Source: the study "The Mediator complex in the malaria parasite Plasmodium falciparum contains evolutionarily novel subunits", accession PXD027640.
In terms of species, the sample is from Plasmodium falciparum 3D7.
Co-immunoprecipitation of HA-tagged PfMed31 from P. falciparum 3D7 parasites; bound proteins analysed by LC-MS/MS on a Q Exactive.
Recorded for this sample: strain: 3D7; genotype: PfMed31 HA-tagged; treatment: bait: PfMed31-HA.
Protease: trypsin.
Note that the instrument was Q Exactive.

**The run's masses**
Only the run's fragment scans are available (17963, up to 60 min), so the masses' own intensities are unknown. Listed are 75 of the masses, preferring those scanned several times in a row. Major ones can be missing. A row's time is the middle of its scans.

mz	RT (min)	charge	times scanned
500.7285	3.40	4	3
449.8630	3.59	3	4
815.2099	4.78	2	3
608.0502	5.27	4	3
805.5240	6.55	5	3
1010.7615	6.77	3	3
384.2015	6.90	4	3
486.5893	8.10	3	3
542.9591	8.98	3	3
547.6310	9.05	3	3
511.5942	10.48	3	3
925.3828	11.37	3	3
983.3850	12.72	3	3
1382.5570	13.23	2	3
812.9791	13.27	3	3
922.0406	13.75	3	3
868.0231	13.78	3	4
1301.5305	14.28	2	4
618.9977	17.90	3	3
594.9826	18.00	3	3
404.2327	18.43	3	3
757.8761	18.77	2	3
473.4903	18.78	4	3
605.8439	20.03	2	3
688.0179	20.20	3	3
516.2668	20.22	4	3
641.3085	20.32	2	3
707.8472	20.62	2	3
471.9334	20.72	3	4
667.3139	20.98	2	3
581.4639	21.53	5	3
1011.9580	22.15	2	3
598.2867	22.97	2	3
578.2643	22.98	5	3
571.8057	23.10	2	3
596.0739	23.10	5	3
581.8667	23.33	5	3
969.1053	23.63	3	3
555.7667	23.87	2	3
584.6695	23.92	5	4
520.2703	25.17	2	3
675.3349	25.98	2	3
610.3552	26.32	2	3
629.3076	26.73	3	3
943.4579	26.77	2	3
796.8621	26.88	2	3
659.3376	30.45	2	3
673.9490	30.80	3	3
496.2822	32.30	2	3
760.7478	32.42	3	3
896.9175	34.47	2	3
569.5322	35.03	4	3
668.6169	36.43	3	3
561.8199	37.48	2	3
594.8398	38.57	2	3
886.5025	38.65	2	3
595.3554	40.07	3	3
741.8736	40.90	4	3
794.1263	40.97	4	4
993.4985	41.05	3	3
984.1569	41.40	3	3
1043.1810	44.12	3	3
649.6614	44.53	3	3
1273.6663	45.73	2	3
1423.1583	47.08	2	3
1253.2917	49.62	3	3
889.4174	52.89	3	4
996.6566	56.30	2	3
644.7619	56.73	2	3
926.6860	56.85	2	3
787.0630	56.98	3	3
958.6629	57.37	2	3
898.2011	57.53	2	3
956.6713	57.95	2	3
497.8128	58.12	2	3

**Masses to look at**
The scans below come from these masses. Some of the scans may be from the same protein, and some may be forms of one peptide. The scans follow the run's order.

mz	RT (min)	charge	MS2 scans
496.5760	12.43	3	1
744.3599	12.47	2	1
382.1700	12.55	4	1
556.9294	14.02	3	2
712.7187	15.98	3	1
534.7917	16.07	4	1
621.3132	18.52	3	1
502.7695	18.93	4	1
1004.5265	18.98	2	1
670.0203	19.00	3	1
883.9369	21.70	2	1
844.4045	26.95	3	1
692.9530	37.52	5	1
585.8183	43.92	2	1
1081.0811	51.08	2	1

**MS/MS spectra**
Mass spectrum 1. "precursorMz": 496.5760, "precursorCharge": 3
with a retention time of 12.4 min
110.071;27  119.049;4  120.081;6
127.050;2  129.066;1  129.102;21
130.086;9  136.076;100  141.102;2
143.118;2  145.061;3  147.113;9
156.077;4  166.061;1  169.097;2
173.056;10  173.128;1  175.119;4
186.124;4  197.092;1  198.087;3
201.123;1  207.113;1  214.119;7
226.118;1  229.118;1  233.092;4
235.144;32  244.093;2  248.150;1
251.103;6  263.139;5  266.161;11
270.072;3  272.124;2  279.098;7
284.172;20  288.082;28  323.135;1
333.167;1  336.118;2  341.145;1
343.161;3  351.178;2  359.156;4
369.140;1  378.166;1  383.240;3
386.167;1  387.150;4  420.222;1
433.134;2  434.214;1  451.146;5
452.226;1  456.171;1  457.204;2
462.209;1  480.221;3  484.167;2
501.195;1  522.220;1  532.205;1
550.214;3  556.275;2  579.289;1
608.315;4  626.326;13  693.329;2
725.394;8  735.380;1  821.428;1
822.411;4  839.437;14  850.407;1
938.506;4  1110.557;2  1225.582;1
Ions assigned: y1 +K (147.113), y2 +H (284.172), y3 +V (383.240), y5 +EN (626.326), y6 +V (725.394), y7 +N (839.437), y7²⁺ (420.222), y8 +V (938.506), y10 +GD (1110.557), y11 +D (1225.582), b2 +VY (263.139), b3 +D (378.166), b5 +GD (550.214), y1-H2O (129.102), y1-NH3 (130.086), y2-H2O (266.161), y5-H2O (608.315), y7-H2O (821.428), y7-NH3 (822.411), b5-H2O (532.205), a2 (235.144), a5 (522.220), int. DG-CO (145.061), int. DG (173.056), int. VN-CO (186.124), int. VE-CO (201.123), int. VN (214.119), int. VE (229.118), int. EN (244.093), int. YD-CO (251.103), int. GDV (272.124), int. YD (279.098), int. DGD (288.082), int. YDG (336.118), int. NVE (343.161), int. NVH (351.178), int. GDVN (386.167), int. DGDV (387.150), int. YDGD (451.146), int. NVEN (457.204), int. ENVH (480.221), Imm-H (110.071), Imm-Y (136.076)
Sequence: VYDGDVNVENVHK - secure, 99%

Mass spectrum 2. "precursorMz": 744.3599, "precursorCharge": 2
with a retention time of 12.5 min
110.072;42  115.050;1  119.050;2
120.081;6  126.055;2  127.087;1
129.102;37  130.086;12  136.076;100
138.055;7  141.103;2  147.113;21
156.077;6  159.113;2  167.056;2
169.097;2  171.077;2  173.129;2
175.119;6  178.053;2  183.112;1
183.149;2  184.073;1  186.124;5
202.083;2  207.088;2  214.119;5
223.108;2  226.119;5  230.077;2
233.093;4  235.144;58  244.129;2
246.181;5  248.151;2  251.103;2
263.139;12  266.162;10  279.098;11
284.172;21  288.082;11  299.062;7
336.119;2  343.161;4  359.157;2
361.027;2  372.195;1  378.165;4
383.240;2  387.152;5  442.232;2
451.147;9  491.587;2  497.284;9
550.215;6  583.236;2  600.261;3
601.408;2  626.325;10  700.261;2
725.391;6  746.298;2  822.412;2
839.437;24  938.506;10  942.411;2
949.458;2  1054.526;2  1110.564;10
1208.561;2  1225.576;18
The same neutral mass as scan 1, at another charge and at about the same time. Shared peaks include that scan's y2, y3, y5, y6, y7, y8, y10 and y11.
Ions assigned: y1 +K (147.113), y2 +H (284.172), y3 +V (383.240), y4 +N (497.284), y5 +E (626.325), y6 +V (725.391), y7 +N (839.437), y8 +V (938.506), y10 +GD (1110.564), y11 +D (1225.576), b2 +VY (263.139), b3 +D (378.165), b5 +GD (550.215), y1-H2O (129.102), y1-NH3 (130.086), y2-H2O (266.162), y7-NH3 (822.412), y11-NH3 (1208.561), b7-NH3 (746.298), a2 (235.144), int. VN-CO (186.124), int. VN (214.119), int. YD-CO (251.103), int. YD (279.098), int. DGD (288.082), int. YDG (336.119), int. NVE (343.161), int. DGDV (387.152), int. VNVE (442.232), int. YDGD (451.147), Imm-H (110.072), Imm-Y (136.076)
Sequence: VYDGDVNVENVHK - secure, 99%

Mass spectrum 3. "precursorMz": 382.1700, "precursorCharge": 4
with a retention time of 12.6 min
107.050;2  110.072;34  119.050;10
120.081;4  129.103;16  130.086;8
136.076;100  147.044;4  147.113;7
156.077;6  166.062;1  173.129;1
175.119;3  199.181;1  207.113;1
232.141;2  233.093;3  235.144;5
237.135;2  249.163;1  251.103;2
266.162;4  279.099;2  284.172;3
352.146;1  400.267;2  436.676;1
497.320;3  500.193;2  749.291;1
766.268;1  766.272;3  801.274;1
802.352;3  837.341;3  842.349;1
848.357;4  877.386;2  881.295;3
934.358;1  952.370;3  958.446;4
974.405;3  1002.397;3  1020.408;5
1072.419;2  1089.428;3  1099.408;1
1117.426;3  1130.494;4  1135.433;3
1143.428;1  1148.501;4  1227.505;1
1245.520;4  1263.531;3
Relative to scan 1, this peptide measures about 37.94 Da heavier. The peaks in common include that scan's y1 and y2. Moved by the same mass: that scan's y7 to 877.386, y10 to 1148.501, y11 to 1263.531.
Ions assigned: y1 +K (147.113), y2 +H (284.172), y7 (877.386), y10 +GDV (1148.501), y11 +D (1263.531), b10 (1143.428), y1-H2O (129.103), y1-NH3 (130.086), y2-H2O (266.162), y8-H2O (958.446), y10-H2O (1130.494), y11-H2O (1245.520), a2 (235.144), int. VH (237.135), int. YD-CO (251.103), int. YD (279.099), Imm-H (110.072), Imm-Y (136.076)
Sequence: VYDGDVNVENVHK with a calcium ion in place of two protons (+37.947 Da); the site is not settled - probable, 90%

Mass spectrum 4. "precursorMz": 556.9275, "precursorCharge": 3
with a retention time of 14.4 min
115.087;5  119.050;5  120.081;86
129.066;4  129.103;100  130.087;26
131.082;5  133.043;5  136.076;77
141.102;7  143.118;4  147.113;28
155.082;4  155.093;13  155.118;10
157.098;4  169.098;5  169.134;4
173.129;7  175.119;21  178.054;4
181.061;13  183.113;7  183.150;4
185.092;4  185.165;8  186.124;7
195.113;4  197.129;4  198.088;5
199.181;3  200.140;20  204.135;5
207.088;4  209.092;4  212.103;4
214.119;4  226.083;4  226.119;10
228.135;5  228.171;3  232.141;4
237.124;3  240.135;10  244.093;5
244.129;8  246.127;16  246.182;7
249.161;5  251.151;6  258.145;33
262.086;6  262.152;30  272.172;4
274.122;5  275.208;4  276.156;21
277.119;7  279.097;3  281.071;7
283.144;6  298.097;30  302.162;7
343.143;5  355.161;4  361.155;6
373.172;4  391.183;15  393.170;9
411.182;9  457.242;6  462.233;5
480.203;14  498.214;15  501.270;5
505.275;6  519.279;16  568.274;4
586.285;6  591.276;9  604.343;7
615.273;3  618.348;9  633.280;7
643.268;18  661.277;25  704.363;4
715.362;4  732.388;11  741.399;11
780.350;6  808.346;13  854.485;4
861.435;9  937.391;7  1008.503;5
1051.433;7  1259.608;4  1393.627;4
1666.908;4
Ions assigned: y1 +K (147.113), y2 +E (276.156), y3 +D (391.183), y4 +K (519.279), y5 +V (618.348), y6 +N (732.388), y7 +E (861.435), y8 +F (1008.503), y9²⁺ +Y (586.285), b2 +HC[+57.0215] (298.097), b3 +L (411.182), b4 +S (498.214), b5 +Y (661.277), b6 +F (808.346), b7 +E (937.391), b8 +N (1051.433), b11 +VKD (1393.627), y1-H2O (129.103), y1-NH3 (130.087), y2-H2O (258.145), y3-H2O (373.172), y4-H2O (501.270), y6-NH3 (715.362), b3-H2O (393.170), b4-H2O (480.203), b5-H2O (643.268), a5 (633.280), a6 (780.350), int. NV-CO (186.124), int. NV (214.119), int. EN-H2O (226.083), int. VK (228.171), int. EN (244.093), int. KD (244.129), int. C[+57.0215]L-CO (246.127), int. C[+57.0215]L (274.122), int. FE (277.119), int. C[+57.0215]LS-H2O (343.143), int. C[+57.0215]LS (361.155), int. NVKD (457.242), Imm-F (120.081), Imm-C(cam) (133.043), Imm-Y (136.076)
Sequence: HC[+57.0215]LSYFENVKDEK - secure, 99%

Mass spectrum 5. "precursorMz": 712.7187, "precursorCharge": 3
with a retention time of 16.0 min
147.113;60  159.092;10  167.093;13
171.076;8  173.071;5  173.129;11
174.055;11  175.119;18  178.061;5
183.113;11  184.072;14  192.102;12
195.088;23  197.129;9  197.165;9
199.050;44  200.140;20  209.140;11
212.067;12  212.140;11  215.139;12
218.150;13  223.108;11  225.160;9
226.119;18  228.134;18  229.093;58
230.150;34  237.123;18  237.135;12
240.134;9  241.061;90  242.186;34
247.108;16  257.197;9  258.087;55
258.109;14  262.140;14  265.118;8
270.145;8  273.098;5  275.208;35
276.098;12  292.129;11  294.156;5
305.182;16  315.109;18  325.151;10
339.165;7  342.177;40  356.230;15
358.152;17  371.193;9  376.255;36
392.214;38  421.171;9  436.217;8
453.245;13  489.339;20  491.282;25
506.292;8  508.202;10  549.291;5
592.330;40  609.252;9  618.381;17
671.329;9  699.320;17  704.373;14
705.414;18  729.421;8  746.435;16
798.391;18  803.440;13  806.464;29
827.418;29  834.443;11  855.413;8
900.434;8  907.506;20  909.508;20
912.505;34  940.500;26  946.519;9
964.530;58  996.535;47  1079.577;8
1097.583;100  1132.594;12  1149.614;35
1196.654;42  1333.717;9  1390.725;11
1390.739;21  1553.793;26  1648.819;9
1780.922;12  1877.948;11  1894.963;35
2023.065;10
Ions assigned: y1 +K (147.113), y2 +K (275.208), y3 +T (376.255), y4 +L (489.339), y5 +E (618.381), y6 +Q (746.435), y7 +Y (909.508), y8 +S (996.535), y9 +T (1097.583), y9²⁺ (549.291), y10 +V (1196.654), y11 +H (1333.717), y12 +G (1390.739), y13 +Y (1553.793), y15 +NL (1780.922), y16 +N (1894.963), y17 +K (2023.065), b2 +LK (242.186), b3 +N (356.230), b7 (803.440), b8 +H (940.500), y2-H2O (257.197), y6-NH3 (729.421), y9-H2O (1079.577), y16-NH3 (1877.948), b2-NH3 (225.160), b4-NH3 (453.245), a8 (912.505), int. GHV (294.156), int. NNL (342.177), int. YGH (358.152), int. QEL (371.193), int. YQE (421.171), int. SYQE (508.202)
Sequence: LKNNLYGHVTSYQELTKK - secure, 99%

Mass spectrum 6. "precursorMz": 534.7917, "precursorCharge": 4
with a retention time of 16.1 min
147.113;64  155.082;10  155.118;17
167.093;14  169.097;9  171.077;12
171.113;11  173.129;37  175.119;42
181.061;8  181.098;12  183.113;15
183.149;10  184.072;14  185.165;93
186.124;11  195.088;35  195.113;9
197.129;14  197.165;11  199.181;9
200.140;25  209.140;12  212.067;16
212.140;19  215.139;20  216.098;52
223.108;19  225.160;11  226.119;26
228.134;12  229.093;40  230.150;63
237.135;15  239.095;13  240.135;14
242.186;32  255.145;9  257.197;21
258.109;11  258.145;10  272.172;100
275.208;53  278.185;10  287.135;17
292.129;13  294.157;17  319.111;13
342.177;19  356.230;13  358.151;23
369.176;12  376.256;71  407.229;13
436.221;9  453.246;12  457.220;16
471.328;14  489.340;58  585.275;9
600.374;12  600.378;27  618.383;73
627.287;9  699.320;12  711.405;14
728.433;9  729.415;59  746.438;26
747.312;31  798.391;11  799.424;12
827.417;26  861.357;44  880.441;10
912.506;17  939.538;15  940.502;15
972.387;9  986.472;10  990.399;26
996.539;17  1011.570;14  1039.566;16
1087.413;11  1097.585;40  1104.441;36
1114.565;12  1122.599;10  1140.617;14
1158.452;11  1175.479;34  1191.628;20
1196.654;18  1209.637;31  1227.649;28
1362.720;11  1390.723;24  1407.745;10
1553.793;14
Same neutral mass as scan 5, at another charge and at about the same time. The peaks in common include scan 5's y3, y4, y5, y6, y8, y9, y10 and y13.
Ions assigned: y1 +K (147.113), y2 +K (275.208), y3 +T (376.256), y4 +L (489.340), y5 +E (618.383), y6 +Q (746.438), y8 +SY (996.539), y9 +T (1097.585), y10 +V (1196.654), y13 +YGH (1553.793), b2 +LK (242.186), b3 +N (356.230), b8 (940.502), b9 +V (1039.566), b10 +T (1140.617), b11 +S (1227.649), b12 +Y (1390.723), y2-H2O (257.197), y4-H2O (471.328), y5-H2O (600.374), y6-H2O (728.433), y6-NH3 (729.415), b2-NH3 (225.160), b4-NH3 (453.246), b10-H2O (1122.599), b11-H2O (1209.637), a8 (912.506), a9 (1011.570), a12 (1362.720), int. GHV (294.157), int. NNL (342.177), int. YGH (358.151), int. YGHV (457.220)
Sequence: LKNNLYGHVTSYQELTKK - secure, 99%

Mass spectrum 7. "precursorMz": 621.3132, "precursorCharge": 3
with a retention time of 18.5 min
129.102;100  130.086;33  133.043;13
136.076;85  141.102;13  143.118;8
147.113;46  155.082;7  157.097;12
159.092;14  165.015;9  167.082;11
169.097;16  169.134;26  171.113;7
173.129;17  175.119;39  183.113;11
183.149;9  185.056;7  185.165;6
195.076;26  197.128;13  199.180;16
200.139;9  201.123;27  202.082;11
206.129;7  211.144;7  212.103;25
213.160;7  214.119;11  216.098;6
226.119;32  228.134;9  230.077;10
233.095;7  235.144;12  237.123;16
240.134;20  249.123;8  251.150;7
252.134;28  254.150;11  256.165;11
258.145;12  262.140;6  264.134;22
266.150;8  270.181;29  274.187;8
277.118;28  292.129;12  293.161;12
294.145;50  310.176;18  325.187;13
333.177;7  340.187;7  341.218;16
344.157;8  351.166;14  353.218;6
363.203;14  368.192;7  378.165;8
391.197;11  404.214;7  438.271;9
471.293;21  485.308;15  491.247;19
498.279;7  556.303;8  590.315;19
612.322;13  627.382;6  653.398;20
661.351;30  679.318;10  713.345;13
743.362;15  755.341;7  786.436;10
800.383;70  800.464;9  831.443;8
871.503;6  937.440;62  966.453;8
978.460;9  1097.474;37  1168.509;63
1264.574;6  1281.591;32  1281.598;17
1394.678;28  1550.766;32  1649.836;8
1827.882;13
Ions assigned: y1 +R (175.119), y2 +V (274.187), y3²⁺ +H (206.129), y4 +S (498.279), y5 +N (612.322), y6 +M (743.362), y7 +G (800.383), y8 +H (937.440), y9 +C[+57.0215] (1097.474), y10 +A (1168.509), y11 +I (1281.591), y12 +I (1394.678), y14 +GV (1550.766), y15 +V (1649.836), b2 +NP (212.103), b4 +VG (368.192), y11-NH3 (1264.574), b2-NH3 (195.076), b3-H2O (293.161), b3-NH3 (294.145), b4-NH3 (351.166), int. PVG (254.150), int. VGV (256.165), int. GVI (270.181), int. PVGV (353.218), Imm-C(cam) (133.043)
Sequence: NPVGVIIAC[+57.0215]HGMNSHVR as its M+1 isotope - secure, 99%

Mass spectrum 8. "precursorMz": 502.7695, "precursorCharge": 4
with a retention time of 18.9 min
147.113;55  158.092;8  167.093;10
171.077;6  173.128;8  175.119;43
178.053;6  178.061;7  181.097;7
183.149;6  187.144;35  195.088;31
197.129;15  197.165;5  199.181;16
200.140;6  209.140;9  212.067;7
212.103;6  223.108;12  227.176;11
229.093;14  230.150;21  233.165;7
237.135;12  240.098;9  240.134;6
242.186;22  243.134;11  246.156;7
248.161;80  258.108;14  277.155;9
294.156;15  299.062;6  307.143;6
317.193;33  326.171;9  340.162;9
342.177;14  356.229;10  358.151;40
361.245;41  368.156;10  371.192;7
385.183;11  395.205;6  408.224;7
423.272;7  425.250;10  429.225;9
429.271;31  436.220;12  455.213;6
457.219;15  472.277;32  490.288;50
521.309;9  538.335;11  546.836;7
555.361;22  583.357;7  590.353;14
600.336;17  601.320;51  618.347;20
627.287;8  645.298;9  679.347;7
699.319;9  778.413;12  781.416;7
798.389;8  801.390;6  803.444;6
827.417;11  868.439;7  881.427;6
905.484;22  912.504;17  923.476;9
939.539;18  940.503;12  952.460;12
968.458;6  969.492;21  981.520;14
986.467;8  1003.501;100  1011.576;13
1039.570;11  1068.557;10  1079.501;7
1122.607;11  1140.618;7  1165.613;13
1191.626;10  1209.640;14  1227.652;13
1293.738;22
Against scan 5, this peptide measures about 128.09 Da lighter. The peaks in common include scan 5's b2, b3, b7, b8 and y1. Shifted by that mass: scan 5's y4 to 361.245 (y3 here), y5 to 490.288 (y4 here), y6 to 618.347 (y5 here), y7 to 781.416 (y6 here), y8 to 868.439 (y7 here).
Ions assigned: y1 +K (147.113), y2 +T (248.161), y3 +L (361.245), y4 +E (490.288), y5 +Q (618.347), y6 +Y (781.416), y7 +S (868.439), y8 +T (969.492), y9 +V (1068.557), b2 +LK (242.186), b3 +N (356.229), b5 +NL (583.357), b7 +YG (803.444), b8 +H (940.503), b9 +V (1039.570), b10 +T (1140.618), b11 +S (1227.652), y2-H2O (230.150), y4-H2O (472.277), y4-NH3²⁺ (237.135), y5-H2O (600.336), y5-NH3 (601.320), y8-NH3 (952.460), b8-NH3 (923.476), b10-H2O (1122.607), b11-H2O (1209.640), a5 (555.361), a8 (912.504), a9 (1011.576), int. GHV (294.156), int. NNL (342.177), int. YGH (358.151), int. QEL (371.192), int. GHVT (395.205), int. YGHV (457.219)
Sequence: LKNNLYGHVTSYQELTK - secure, 99%

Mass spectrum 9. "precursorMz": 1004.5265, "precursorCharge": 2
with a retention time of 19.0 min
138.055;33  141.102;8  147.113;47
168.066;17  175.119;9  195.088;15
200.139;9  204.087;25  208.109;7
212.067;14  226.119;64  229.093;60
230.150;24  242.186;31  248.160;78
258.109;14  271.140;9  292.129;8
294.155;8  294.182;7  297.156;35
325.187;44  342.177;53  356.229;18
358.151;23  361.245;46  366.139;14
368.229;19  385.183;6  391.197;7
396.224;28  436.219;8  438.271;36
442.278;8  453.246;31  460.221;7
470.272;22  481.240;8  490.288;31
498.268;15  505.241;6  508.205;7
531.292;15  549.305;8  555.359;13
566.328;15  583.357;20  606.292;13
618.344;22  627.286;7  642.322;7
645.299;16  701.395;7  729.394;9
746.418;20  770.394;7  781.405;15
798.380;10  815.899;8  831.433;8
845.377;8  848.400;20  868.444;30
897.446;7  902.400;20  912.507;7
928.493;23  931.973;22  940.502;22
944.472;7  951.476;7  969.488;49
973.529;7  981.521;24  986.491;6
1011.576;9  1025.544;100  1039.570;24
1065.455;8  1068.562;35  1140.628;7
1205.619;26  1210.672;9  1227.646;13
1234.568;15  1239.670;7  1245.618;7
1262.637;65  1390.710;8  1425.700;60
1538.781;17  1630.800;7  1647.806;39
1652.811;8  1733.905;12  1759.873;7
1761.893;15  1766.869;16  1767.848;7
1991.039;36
Same neutral mass as scan 8, in a different charge state and at about the same time. Recurring here: scan 8's y2, y3, y4, y5, y6, y7, y8 and y9.
Ions assigned: y1 +K (147.113), y2 +T (248.160), y3 +L (361.245), y4 +E (490.288), y5 +Q (618.344), y6 +Y (781.405), y7 +S (868.444), y8 +T (969.488), y9 +V (1068.562), y10 +H (1205.619), y11 +G (1262.637), y12 +Y (1425.700), y13 +L (1538.781), y15 +NN (1766.869), b2 +LK (242.186), b3 +N (356.229), b4 +N (470.272), b5 +L (583.357), b6 +Y (746.418), b8 +GH (940.502), b9 +V (1039.570), b11 +TS (1227.646), b12 +Y (1390.710), b14 +QE (1647.806), y2-H2O (230.150), y8-H2O (951.476), y11-NH3 (1245.618), b4-NH3 (453.246), b5-NH3 (566.328), b6-NH3 (729.394), b14-NH3 (1630.800), b14-NH3²⁺ (815.899), a4 (442.278), a5 (555.359), a8 (912.507), a9 (1011.576), int. GH (195.088), int. NN (229.093), int. QE (258.109), int. YQ (292.129), int. GHV (294.155), int. NNL (342.177), int. YGH (358.151), int. NLY (391.197), int. NNLY (505.241), int. SYQE (508.205)
Sequence: LKNNLYGHVTSYQELTK - secure, 99%

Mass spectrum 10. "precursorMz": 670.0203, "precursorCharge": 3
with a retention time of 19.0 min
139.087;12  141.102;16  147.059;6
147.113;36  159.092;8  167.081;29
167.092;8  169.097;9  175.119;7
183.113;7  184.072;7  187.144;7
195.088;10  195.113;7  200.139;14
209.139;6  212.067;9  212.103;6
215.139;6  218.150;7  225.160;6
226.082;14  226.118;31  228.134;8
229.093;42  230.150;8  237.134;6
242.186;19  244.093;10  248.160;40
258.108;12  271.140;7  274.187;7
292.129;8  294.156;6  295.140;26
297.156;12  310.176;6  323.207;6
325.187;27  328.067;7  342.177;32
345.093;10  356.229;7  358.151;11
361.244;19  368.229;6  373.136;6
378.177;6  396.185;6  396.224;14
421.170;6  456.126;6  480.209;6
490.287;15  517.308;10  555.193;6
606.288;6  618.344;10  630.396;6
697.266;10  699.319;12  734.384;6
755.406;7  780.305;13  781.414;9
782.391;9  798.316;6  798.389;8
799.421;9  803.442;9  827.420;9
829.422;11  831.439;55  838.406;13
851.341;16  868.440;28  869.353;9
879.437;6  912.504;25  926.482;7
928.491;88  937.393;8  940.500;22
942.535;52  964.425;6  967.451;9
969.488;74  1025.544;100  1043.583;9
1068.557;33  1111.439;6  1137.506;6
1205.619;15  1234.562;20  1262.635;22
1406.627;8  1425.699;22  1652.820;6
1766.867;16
The same neutral mass as scan 9, in a different charge state and at about the same time. Shared peaks include scan 9's y6, y7, y8, y9, y10, y11, y12 and y15.
Ions assigned: y1 +K (147.113), y2 +T (248.160), y3 +L (361.244), y4 +E (490.287), y5 +Q (618.344), y6 +Y (781.414), y7 +S (868.440), y8 +T (969.488), y9 +V (1068.557), y10 +H (1205.619), y11 +G (1262.635), y12 +Y (1425.699), y14 +NL (1652.820), y15 +N (1766.867), b2 +LK (242.186), b3 +N (356.229), b7 (803.442), b8 +H (940.500), y2-H2O (230.150), y4-NH3²⁺ (237.134), b2-NH3 (225.160), a8 (912.504), int. GHV (294.156), int. NNL (342.177), int. YGH (358.151), int. YQE (421.170), int. TSYQ (480.209)
Sequence: LKNNLYGHVTSYQELTK - secure, 99%

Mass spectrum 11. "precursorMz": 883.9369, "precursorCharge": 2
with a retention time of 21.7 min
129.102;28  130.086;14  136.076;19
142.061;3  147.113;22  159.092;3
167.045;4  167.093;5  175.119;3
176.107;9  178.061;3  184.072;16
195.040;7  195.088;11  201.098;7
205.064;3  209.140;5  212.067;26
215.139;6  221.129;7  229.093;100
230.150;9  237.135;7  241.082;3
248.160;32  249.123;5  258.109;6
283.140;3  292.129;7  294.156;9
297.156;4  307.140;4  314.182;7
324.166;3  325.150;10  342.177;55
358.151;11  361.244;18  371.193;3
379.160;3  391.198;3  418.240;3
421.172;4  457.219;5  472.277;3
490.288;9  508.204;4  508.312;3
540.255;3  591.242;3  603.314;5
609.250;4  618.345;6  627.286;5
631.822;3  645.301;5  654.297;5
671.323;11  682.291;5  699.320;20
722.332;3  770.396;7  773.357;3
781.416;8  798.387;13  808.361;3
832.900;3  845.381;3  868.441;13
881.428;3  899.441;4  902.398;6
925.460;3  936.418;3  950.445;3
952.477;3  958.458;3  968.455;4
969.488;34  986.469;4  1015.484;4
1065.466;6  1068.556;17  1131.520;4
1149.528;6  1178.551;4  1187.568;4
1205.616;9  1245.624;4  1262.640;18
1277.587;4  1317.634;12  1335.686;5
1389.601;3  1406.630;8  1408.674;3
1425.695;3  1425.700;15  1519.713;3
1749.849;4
Compared with scan 9, this peptide measures about 241.18 Da lighter. Recurring here: scan 9's y5, y6, y7, y8, y9, y10, y11 and y12. Shifted by that mass: scan 9's b4 to 229.093 (b2 here), b5 to 342.177 (b3 here), b8 to 699.320 (b6 here), b9 to 798.387 (b7 here), b11 to 986.469 (b9 here).
Ions assigned: y1 +K (147.113), y2 +T (248.160), y3 +L (361.244), y4 +E (490.288), y5 +Q (618.345), y6 +Y (781.416), y7 +S (868.441), y8 +T (969.488), y9 +V (1068.556), y10 +H (1205.616), y10²⁺ (603.314), y11 +G (1262.640), y11²⁺ (631.822), y12 +Y (1425.700), b2 +NN (229.093), b3 +L (342.177), b6 +YGH (699.320), b7 +V (798.387), b8 +T (899.441), b9 +S (986.469), b10 +Y (1149.528), b11 +Q (1277.587), b12 +E (1406.630), b13 +L (1519.713), y1-H2O (129.102), y1-NH3 (130.086), y2-H2O (230.150), y4-H2O (472.277), y12-NH3 (1408.674), b2-NH3 (212.067), b3-H2O (324.166), b3-NH3 (325.150), b6-NH3 (682.291), b8-H2O (881.428), b9-H2O (968.455), b10-H2O (1131.520), b12-NH3 (1389.601), a2 (201.098), a3 (314.182), a6 (671.323), a7 (770.396), int. GH-CO (167.093), int. GH (195.088), int. HV-CO (209.140), int. LT (215.139), int. HV (237.135), int. QE (258.109), int. YQ (292.129), int. GHV (294.156), int. YGH (358.151), int. QEL (371.193), int. SYQ (379.160), int. NLY (391.198), int. YQE (421.172), int. YGHV (457.219), int. SYQE (508.204), Imm-Y (136.076)
Sequence: NNLYGHVTSYQELTK - secure, 99%

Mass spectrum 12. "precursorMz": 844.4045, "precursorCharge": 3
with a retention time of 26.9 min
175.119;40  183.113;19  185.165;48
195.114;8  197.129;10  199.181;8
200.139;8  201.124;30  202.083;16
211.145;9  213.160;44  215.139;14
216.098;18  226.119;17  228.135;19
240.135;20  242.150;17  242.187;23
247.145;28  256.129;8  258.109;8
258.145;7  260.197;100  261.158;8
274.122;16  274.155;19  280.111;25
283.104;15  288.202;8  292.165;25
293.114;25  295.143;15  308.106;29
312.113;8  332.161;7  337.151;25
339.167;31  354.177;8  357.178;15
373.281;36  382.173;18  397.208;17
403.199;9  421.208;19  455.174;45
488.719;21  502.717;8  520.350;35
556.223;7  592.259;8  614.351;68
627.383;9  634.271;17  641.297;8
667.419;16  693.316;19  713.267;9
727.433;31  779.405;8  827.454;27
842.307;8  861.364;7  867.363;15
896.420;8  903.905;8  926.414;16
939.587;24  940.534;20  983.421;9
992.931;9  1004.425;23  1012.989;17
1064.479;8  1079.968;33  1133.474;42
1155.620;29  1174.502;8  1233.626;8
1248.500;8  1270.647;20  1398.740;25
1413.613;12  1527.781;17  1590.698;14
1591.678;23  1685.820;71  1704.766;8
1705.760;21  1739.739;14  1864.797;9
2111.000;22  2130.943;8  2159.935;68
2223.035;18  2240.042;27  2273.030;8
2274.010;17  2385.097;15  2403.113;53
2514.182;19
Ions assigned: y2 +LK (260.197), y3 +I (373.281), y4 +F (520.350), y5 +F (667.419), y6 +C[+57.0215] (827.454), y7 +I (940.534), y9 +SQ (1155.620), y10 +D (1270.647), y11 +K (1398.740), y12 +E (1527.781), y17 (2111.000), y18 +E (2240.042), y19 +Y (2403.113), b2 +KY (292.165), b3 +E (421.208), b6 +SGQ (693.316), b7 +C[+71.0371] (867.363), b8 +H (1004.425), b8²⁺ (502.717), b9 +E (1133.474), b13 (1591.678), b14 +I (1704.766), b15 +C[+57.0215] (1864.797), b17²⁺ +FF (1079.968), b19 +IL (2385.097), y2-H2O (242.187), y18-NH3 (2223.035), b2-H2O (274.155), b3-H2O (403.199), int. C[+57.0215]FF (455.174)
Sequence: KYESGQC[+71.0371]HEKDSQIC[+57.0215]FFILK - probable, 90%

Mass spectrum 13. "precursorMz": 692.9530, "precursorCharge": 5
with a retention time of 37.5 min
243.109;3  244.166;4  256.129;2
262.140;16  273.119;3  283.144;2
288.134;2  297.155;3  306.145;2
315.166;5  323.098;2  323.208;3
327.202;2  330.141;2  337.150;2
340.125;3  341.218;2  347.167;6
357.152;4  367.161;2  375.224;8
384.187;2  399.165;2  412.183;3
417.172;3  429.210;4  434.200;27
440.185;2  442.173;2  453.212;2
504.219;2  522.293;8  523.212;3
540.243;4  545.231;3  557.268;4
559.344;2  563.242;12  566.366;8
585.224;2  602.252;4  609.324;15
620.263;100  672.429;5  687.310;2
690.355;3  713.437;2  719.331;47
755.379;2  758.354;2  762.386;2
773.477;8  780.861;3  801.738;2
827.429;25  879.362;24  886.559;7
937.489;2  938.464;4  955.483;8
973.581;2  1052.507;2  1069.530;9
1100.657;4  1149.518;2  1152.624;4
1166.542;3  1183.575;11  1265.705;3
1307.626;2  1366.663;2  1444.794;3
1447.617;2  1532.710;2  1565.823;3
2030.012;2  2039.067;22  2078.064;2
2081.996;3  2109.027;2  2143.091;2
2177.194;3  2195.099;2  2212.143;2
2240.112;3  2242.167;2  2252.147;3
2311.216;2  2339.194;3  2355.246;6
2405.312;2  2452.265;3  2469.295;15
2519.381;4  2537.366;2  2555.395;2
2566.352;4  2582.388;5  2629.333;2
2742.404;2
Ions assigned: no assignments
Sequence: unidentified
A peptide near this m/z would explain some peaks: SLNNQFASFIDK [z=2] - y2 (262.140), b3 (315.166), y3 (375.224), b4 (429.210), y4 (522.293), b5 (557.268), y5 (609.324), y7 (827.429), y8 (955.483), y9 (1069.530), y10 (1183.575)

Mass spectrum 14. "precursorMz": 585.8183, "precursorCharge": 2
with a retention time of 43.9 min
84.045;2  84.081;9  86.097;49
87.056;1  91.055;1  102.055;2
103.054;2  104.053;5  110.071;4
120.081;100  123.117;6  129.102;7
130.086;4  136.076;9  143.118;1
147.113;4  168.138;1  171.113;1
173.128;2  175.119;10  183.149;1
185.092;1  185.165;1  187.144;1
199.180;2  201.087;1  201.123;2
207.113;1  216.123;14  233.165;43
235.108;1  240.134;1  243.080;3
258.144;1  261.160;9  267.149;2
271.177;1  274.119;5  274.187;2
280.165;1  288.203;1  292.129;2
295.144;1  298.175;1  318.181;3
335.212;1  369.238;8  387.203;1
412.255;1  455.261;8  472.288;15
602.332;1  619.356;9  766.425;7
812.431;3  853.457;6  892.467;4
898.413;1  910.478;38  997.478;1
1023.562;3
Ions assigned: y1 +R (175.119), y2 +L (288.203), y4 +PS (472.288), y5 +F (619.356), y6 +F (766.425), y7 +S (853.457), y8 +G (910.478), y9 +L (1023.562), b2 +FL (261.160), b3 +G (318.181), y2-NH3 (271.177), y4-NH3 (455.261), y5-NH3 (602.332), y8-H2O (892.467), b4-H2O (387.203), a2 (233.165), int. LG-CO (143.118), int. LG (171.113), int. SL-CO (173.128), int. PS (185.092), int. SL (201.123), int. SF-CO (207.113), int. SF (235.108), int. LGS-H2O (240.134), int. LGS (258.144), int. FF-CO (267.149), int. GSF-H2O (274.119), int. PSL-H2O (280.165), int. GSF (292.129), int. FF (295.144), int. PSL (298.175), Imm-L/I (86.097), Imm-F (120.081)
Sequence: FLGSFFPSLR - secure, 99%

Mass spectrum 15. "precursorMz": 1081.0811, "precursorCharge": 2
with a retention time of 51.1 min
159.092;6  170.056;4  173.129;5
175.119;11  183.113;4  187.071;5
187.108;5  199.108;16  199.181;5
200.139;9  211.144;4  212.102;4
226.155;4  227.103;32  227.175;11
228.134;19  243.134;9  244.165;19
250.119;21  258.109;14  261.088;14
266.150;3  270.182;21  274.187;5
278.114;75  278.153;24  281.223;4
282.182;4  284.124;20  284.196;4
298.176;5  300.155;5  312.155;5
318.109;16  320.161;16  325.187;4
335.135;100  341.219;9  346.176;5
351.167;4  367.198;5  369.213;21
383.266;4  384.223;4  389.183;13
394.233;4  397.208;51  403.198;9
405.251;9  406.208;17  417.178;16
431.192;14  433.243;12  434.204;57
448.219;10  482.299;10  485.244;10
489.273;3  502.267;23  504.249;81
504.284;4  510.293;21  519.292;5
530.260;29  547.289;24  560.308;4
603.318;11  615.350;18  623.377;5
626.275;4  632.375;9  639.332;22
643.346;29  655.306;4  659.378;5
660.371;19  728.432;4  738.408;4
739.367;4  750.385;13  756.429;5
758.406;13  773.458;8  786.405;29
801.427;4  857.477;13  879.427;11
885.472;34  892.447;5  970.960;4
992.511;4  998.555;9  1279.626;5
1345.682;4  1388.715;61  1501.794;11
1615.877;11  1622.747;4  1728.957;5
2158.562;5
Ions assigned: y2 +MK (278.153), y4 +PE (504.249), y5 +V (603.318), y6 +F (750.385), y7 +E (879.427), y8 +I (992.511), y12 (1388.715), y13 +L (1501.794), b2 +NY (278.114), b3 +G (335.135), b4 +V (434.204), b5 +I (547.289), b6 +L (660.371), b7 +L (773.458), y3-H2O (389.183), b2-NH3 (261.088), b3-NH3 (318.109), b4-NH3 (417.178), b5-NH3 (530.260), b6-NH3 (643.346), b7-NH3 (756.429), a2 (250.119), a4 (406.208), a5 (519.292), a6 (632.375), int. EG (187.071), int. PE-CO (199.108), int. IL-CO (199.181), int. LP (211.144), int. PE (227.103), int. IL (227.175), int. IE (243.134), int. GVI (270.182), int. PEG (284.124), int. GLI (284.196), int. EGL (300.155), int. YGV (320.161), int. GVIL (383.266), int. LPEG (397.208), int. YGVI (433.243), int. IEFV (489.273), int. PEGLI (510.293), int. PEGLIE (639.332)
Sequence: NYGVILLPEGLIEFVPEMK - secure, 99%

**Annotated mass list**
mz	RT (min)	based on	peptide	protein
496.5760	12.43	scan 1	VYDGDVNVENVHK	DnaJ homolog subfamily C member 16 (Q8IIR6)
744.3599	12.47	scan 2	VYDGDVNVENVHK	DnaJ homolog subfamily C member 16 (Q8IIR6)
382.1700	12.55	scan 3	VYDGDVNVENVHK + a calcium ion in place of two protons (+37.947 Da) (site open)	DnaJ homolog subfamily C member 16 (Q8IIR6)
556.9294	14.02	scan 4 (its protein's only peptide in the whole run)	HC[+57.0215]LSYFENVKDEK	Coatomer subunit epsilon, putative (C0H4T1) (rests on one peptide)
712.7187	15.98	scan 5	LKNNLYGHVTSYQELTKK	DnaJ homolog subfamily C member 16 (Q8IIR6)
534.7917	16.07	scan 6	LKNNLYGHVTSYQELTKK	DnaJ homolog subfamily C member 16 (Q8IIR6)
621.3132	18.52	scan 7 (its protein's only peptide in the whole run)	NPVGVIIAC[+57.0215]HGMNSHVR as its M+1 isotope	Prodrug activation and resistance esterase (Q8IBZ2) (rests on one peptide)
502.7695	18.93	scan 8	LKNNLYGHVTSYQELTK	DnaJ homolog subfamily C member 16 (Q8IIR6)
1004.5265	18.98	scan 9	LKNNLYGHVTSYQELTK	DnaJ homolog subfamily C member 16 (Q8IIR6)
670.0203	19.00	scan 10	LKNNLYGHVTSYQELTK	DnaJ homolog subfamily C member 16 (Q8IIR6)
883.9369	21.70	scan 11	NNLYGHVTSYQELTK	DnaJ homolog subfamily C member 16 (Q8IIR6)
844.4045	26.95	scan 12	KYESGQC[+71.0371]HEKDSQIC[+57.0215]FFILK	DnaJ homolog subfamily C member 16 (Q8IIR6)
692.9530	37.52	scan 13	no label	-
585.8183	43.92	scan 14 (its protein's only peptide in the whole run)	FLGSFFPSLR	Prodrug activation and resistance esterase (Q8IBZ2) (rests on one peptide)
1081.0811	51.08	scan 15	NYGVILLPEGLIEFVPEMK	Probable ATP-dependent 6-phosphofructokinase (Q8I2Z8)

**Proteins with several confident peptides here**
- Scans 1, 2, 3, 5, 6, 8, 9, 10, 11 and 12: 5 peptides of DnaJ homolog subfamily C member 16 (PF3D7_1108700, Q8IIR6). These scans cover residues 391-428 and 496-508 of its 540 residues.
- Scans 7 and 14: 2 peptides of Prodrug activation and resistance esterase (PF3D7_0709700, Q8IBZ2). These scans cover residues 48-64 and 235-244 of its 368 residues.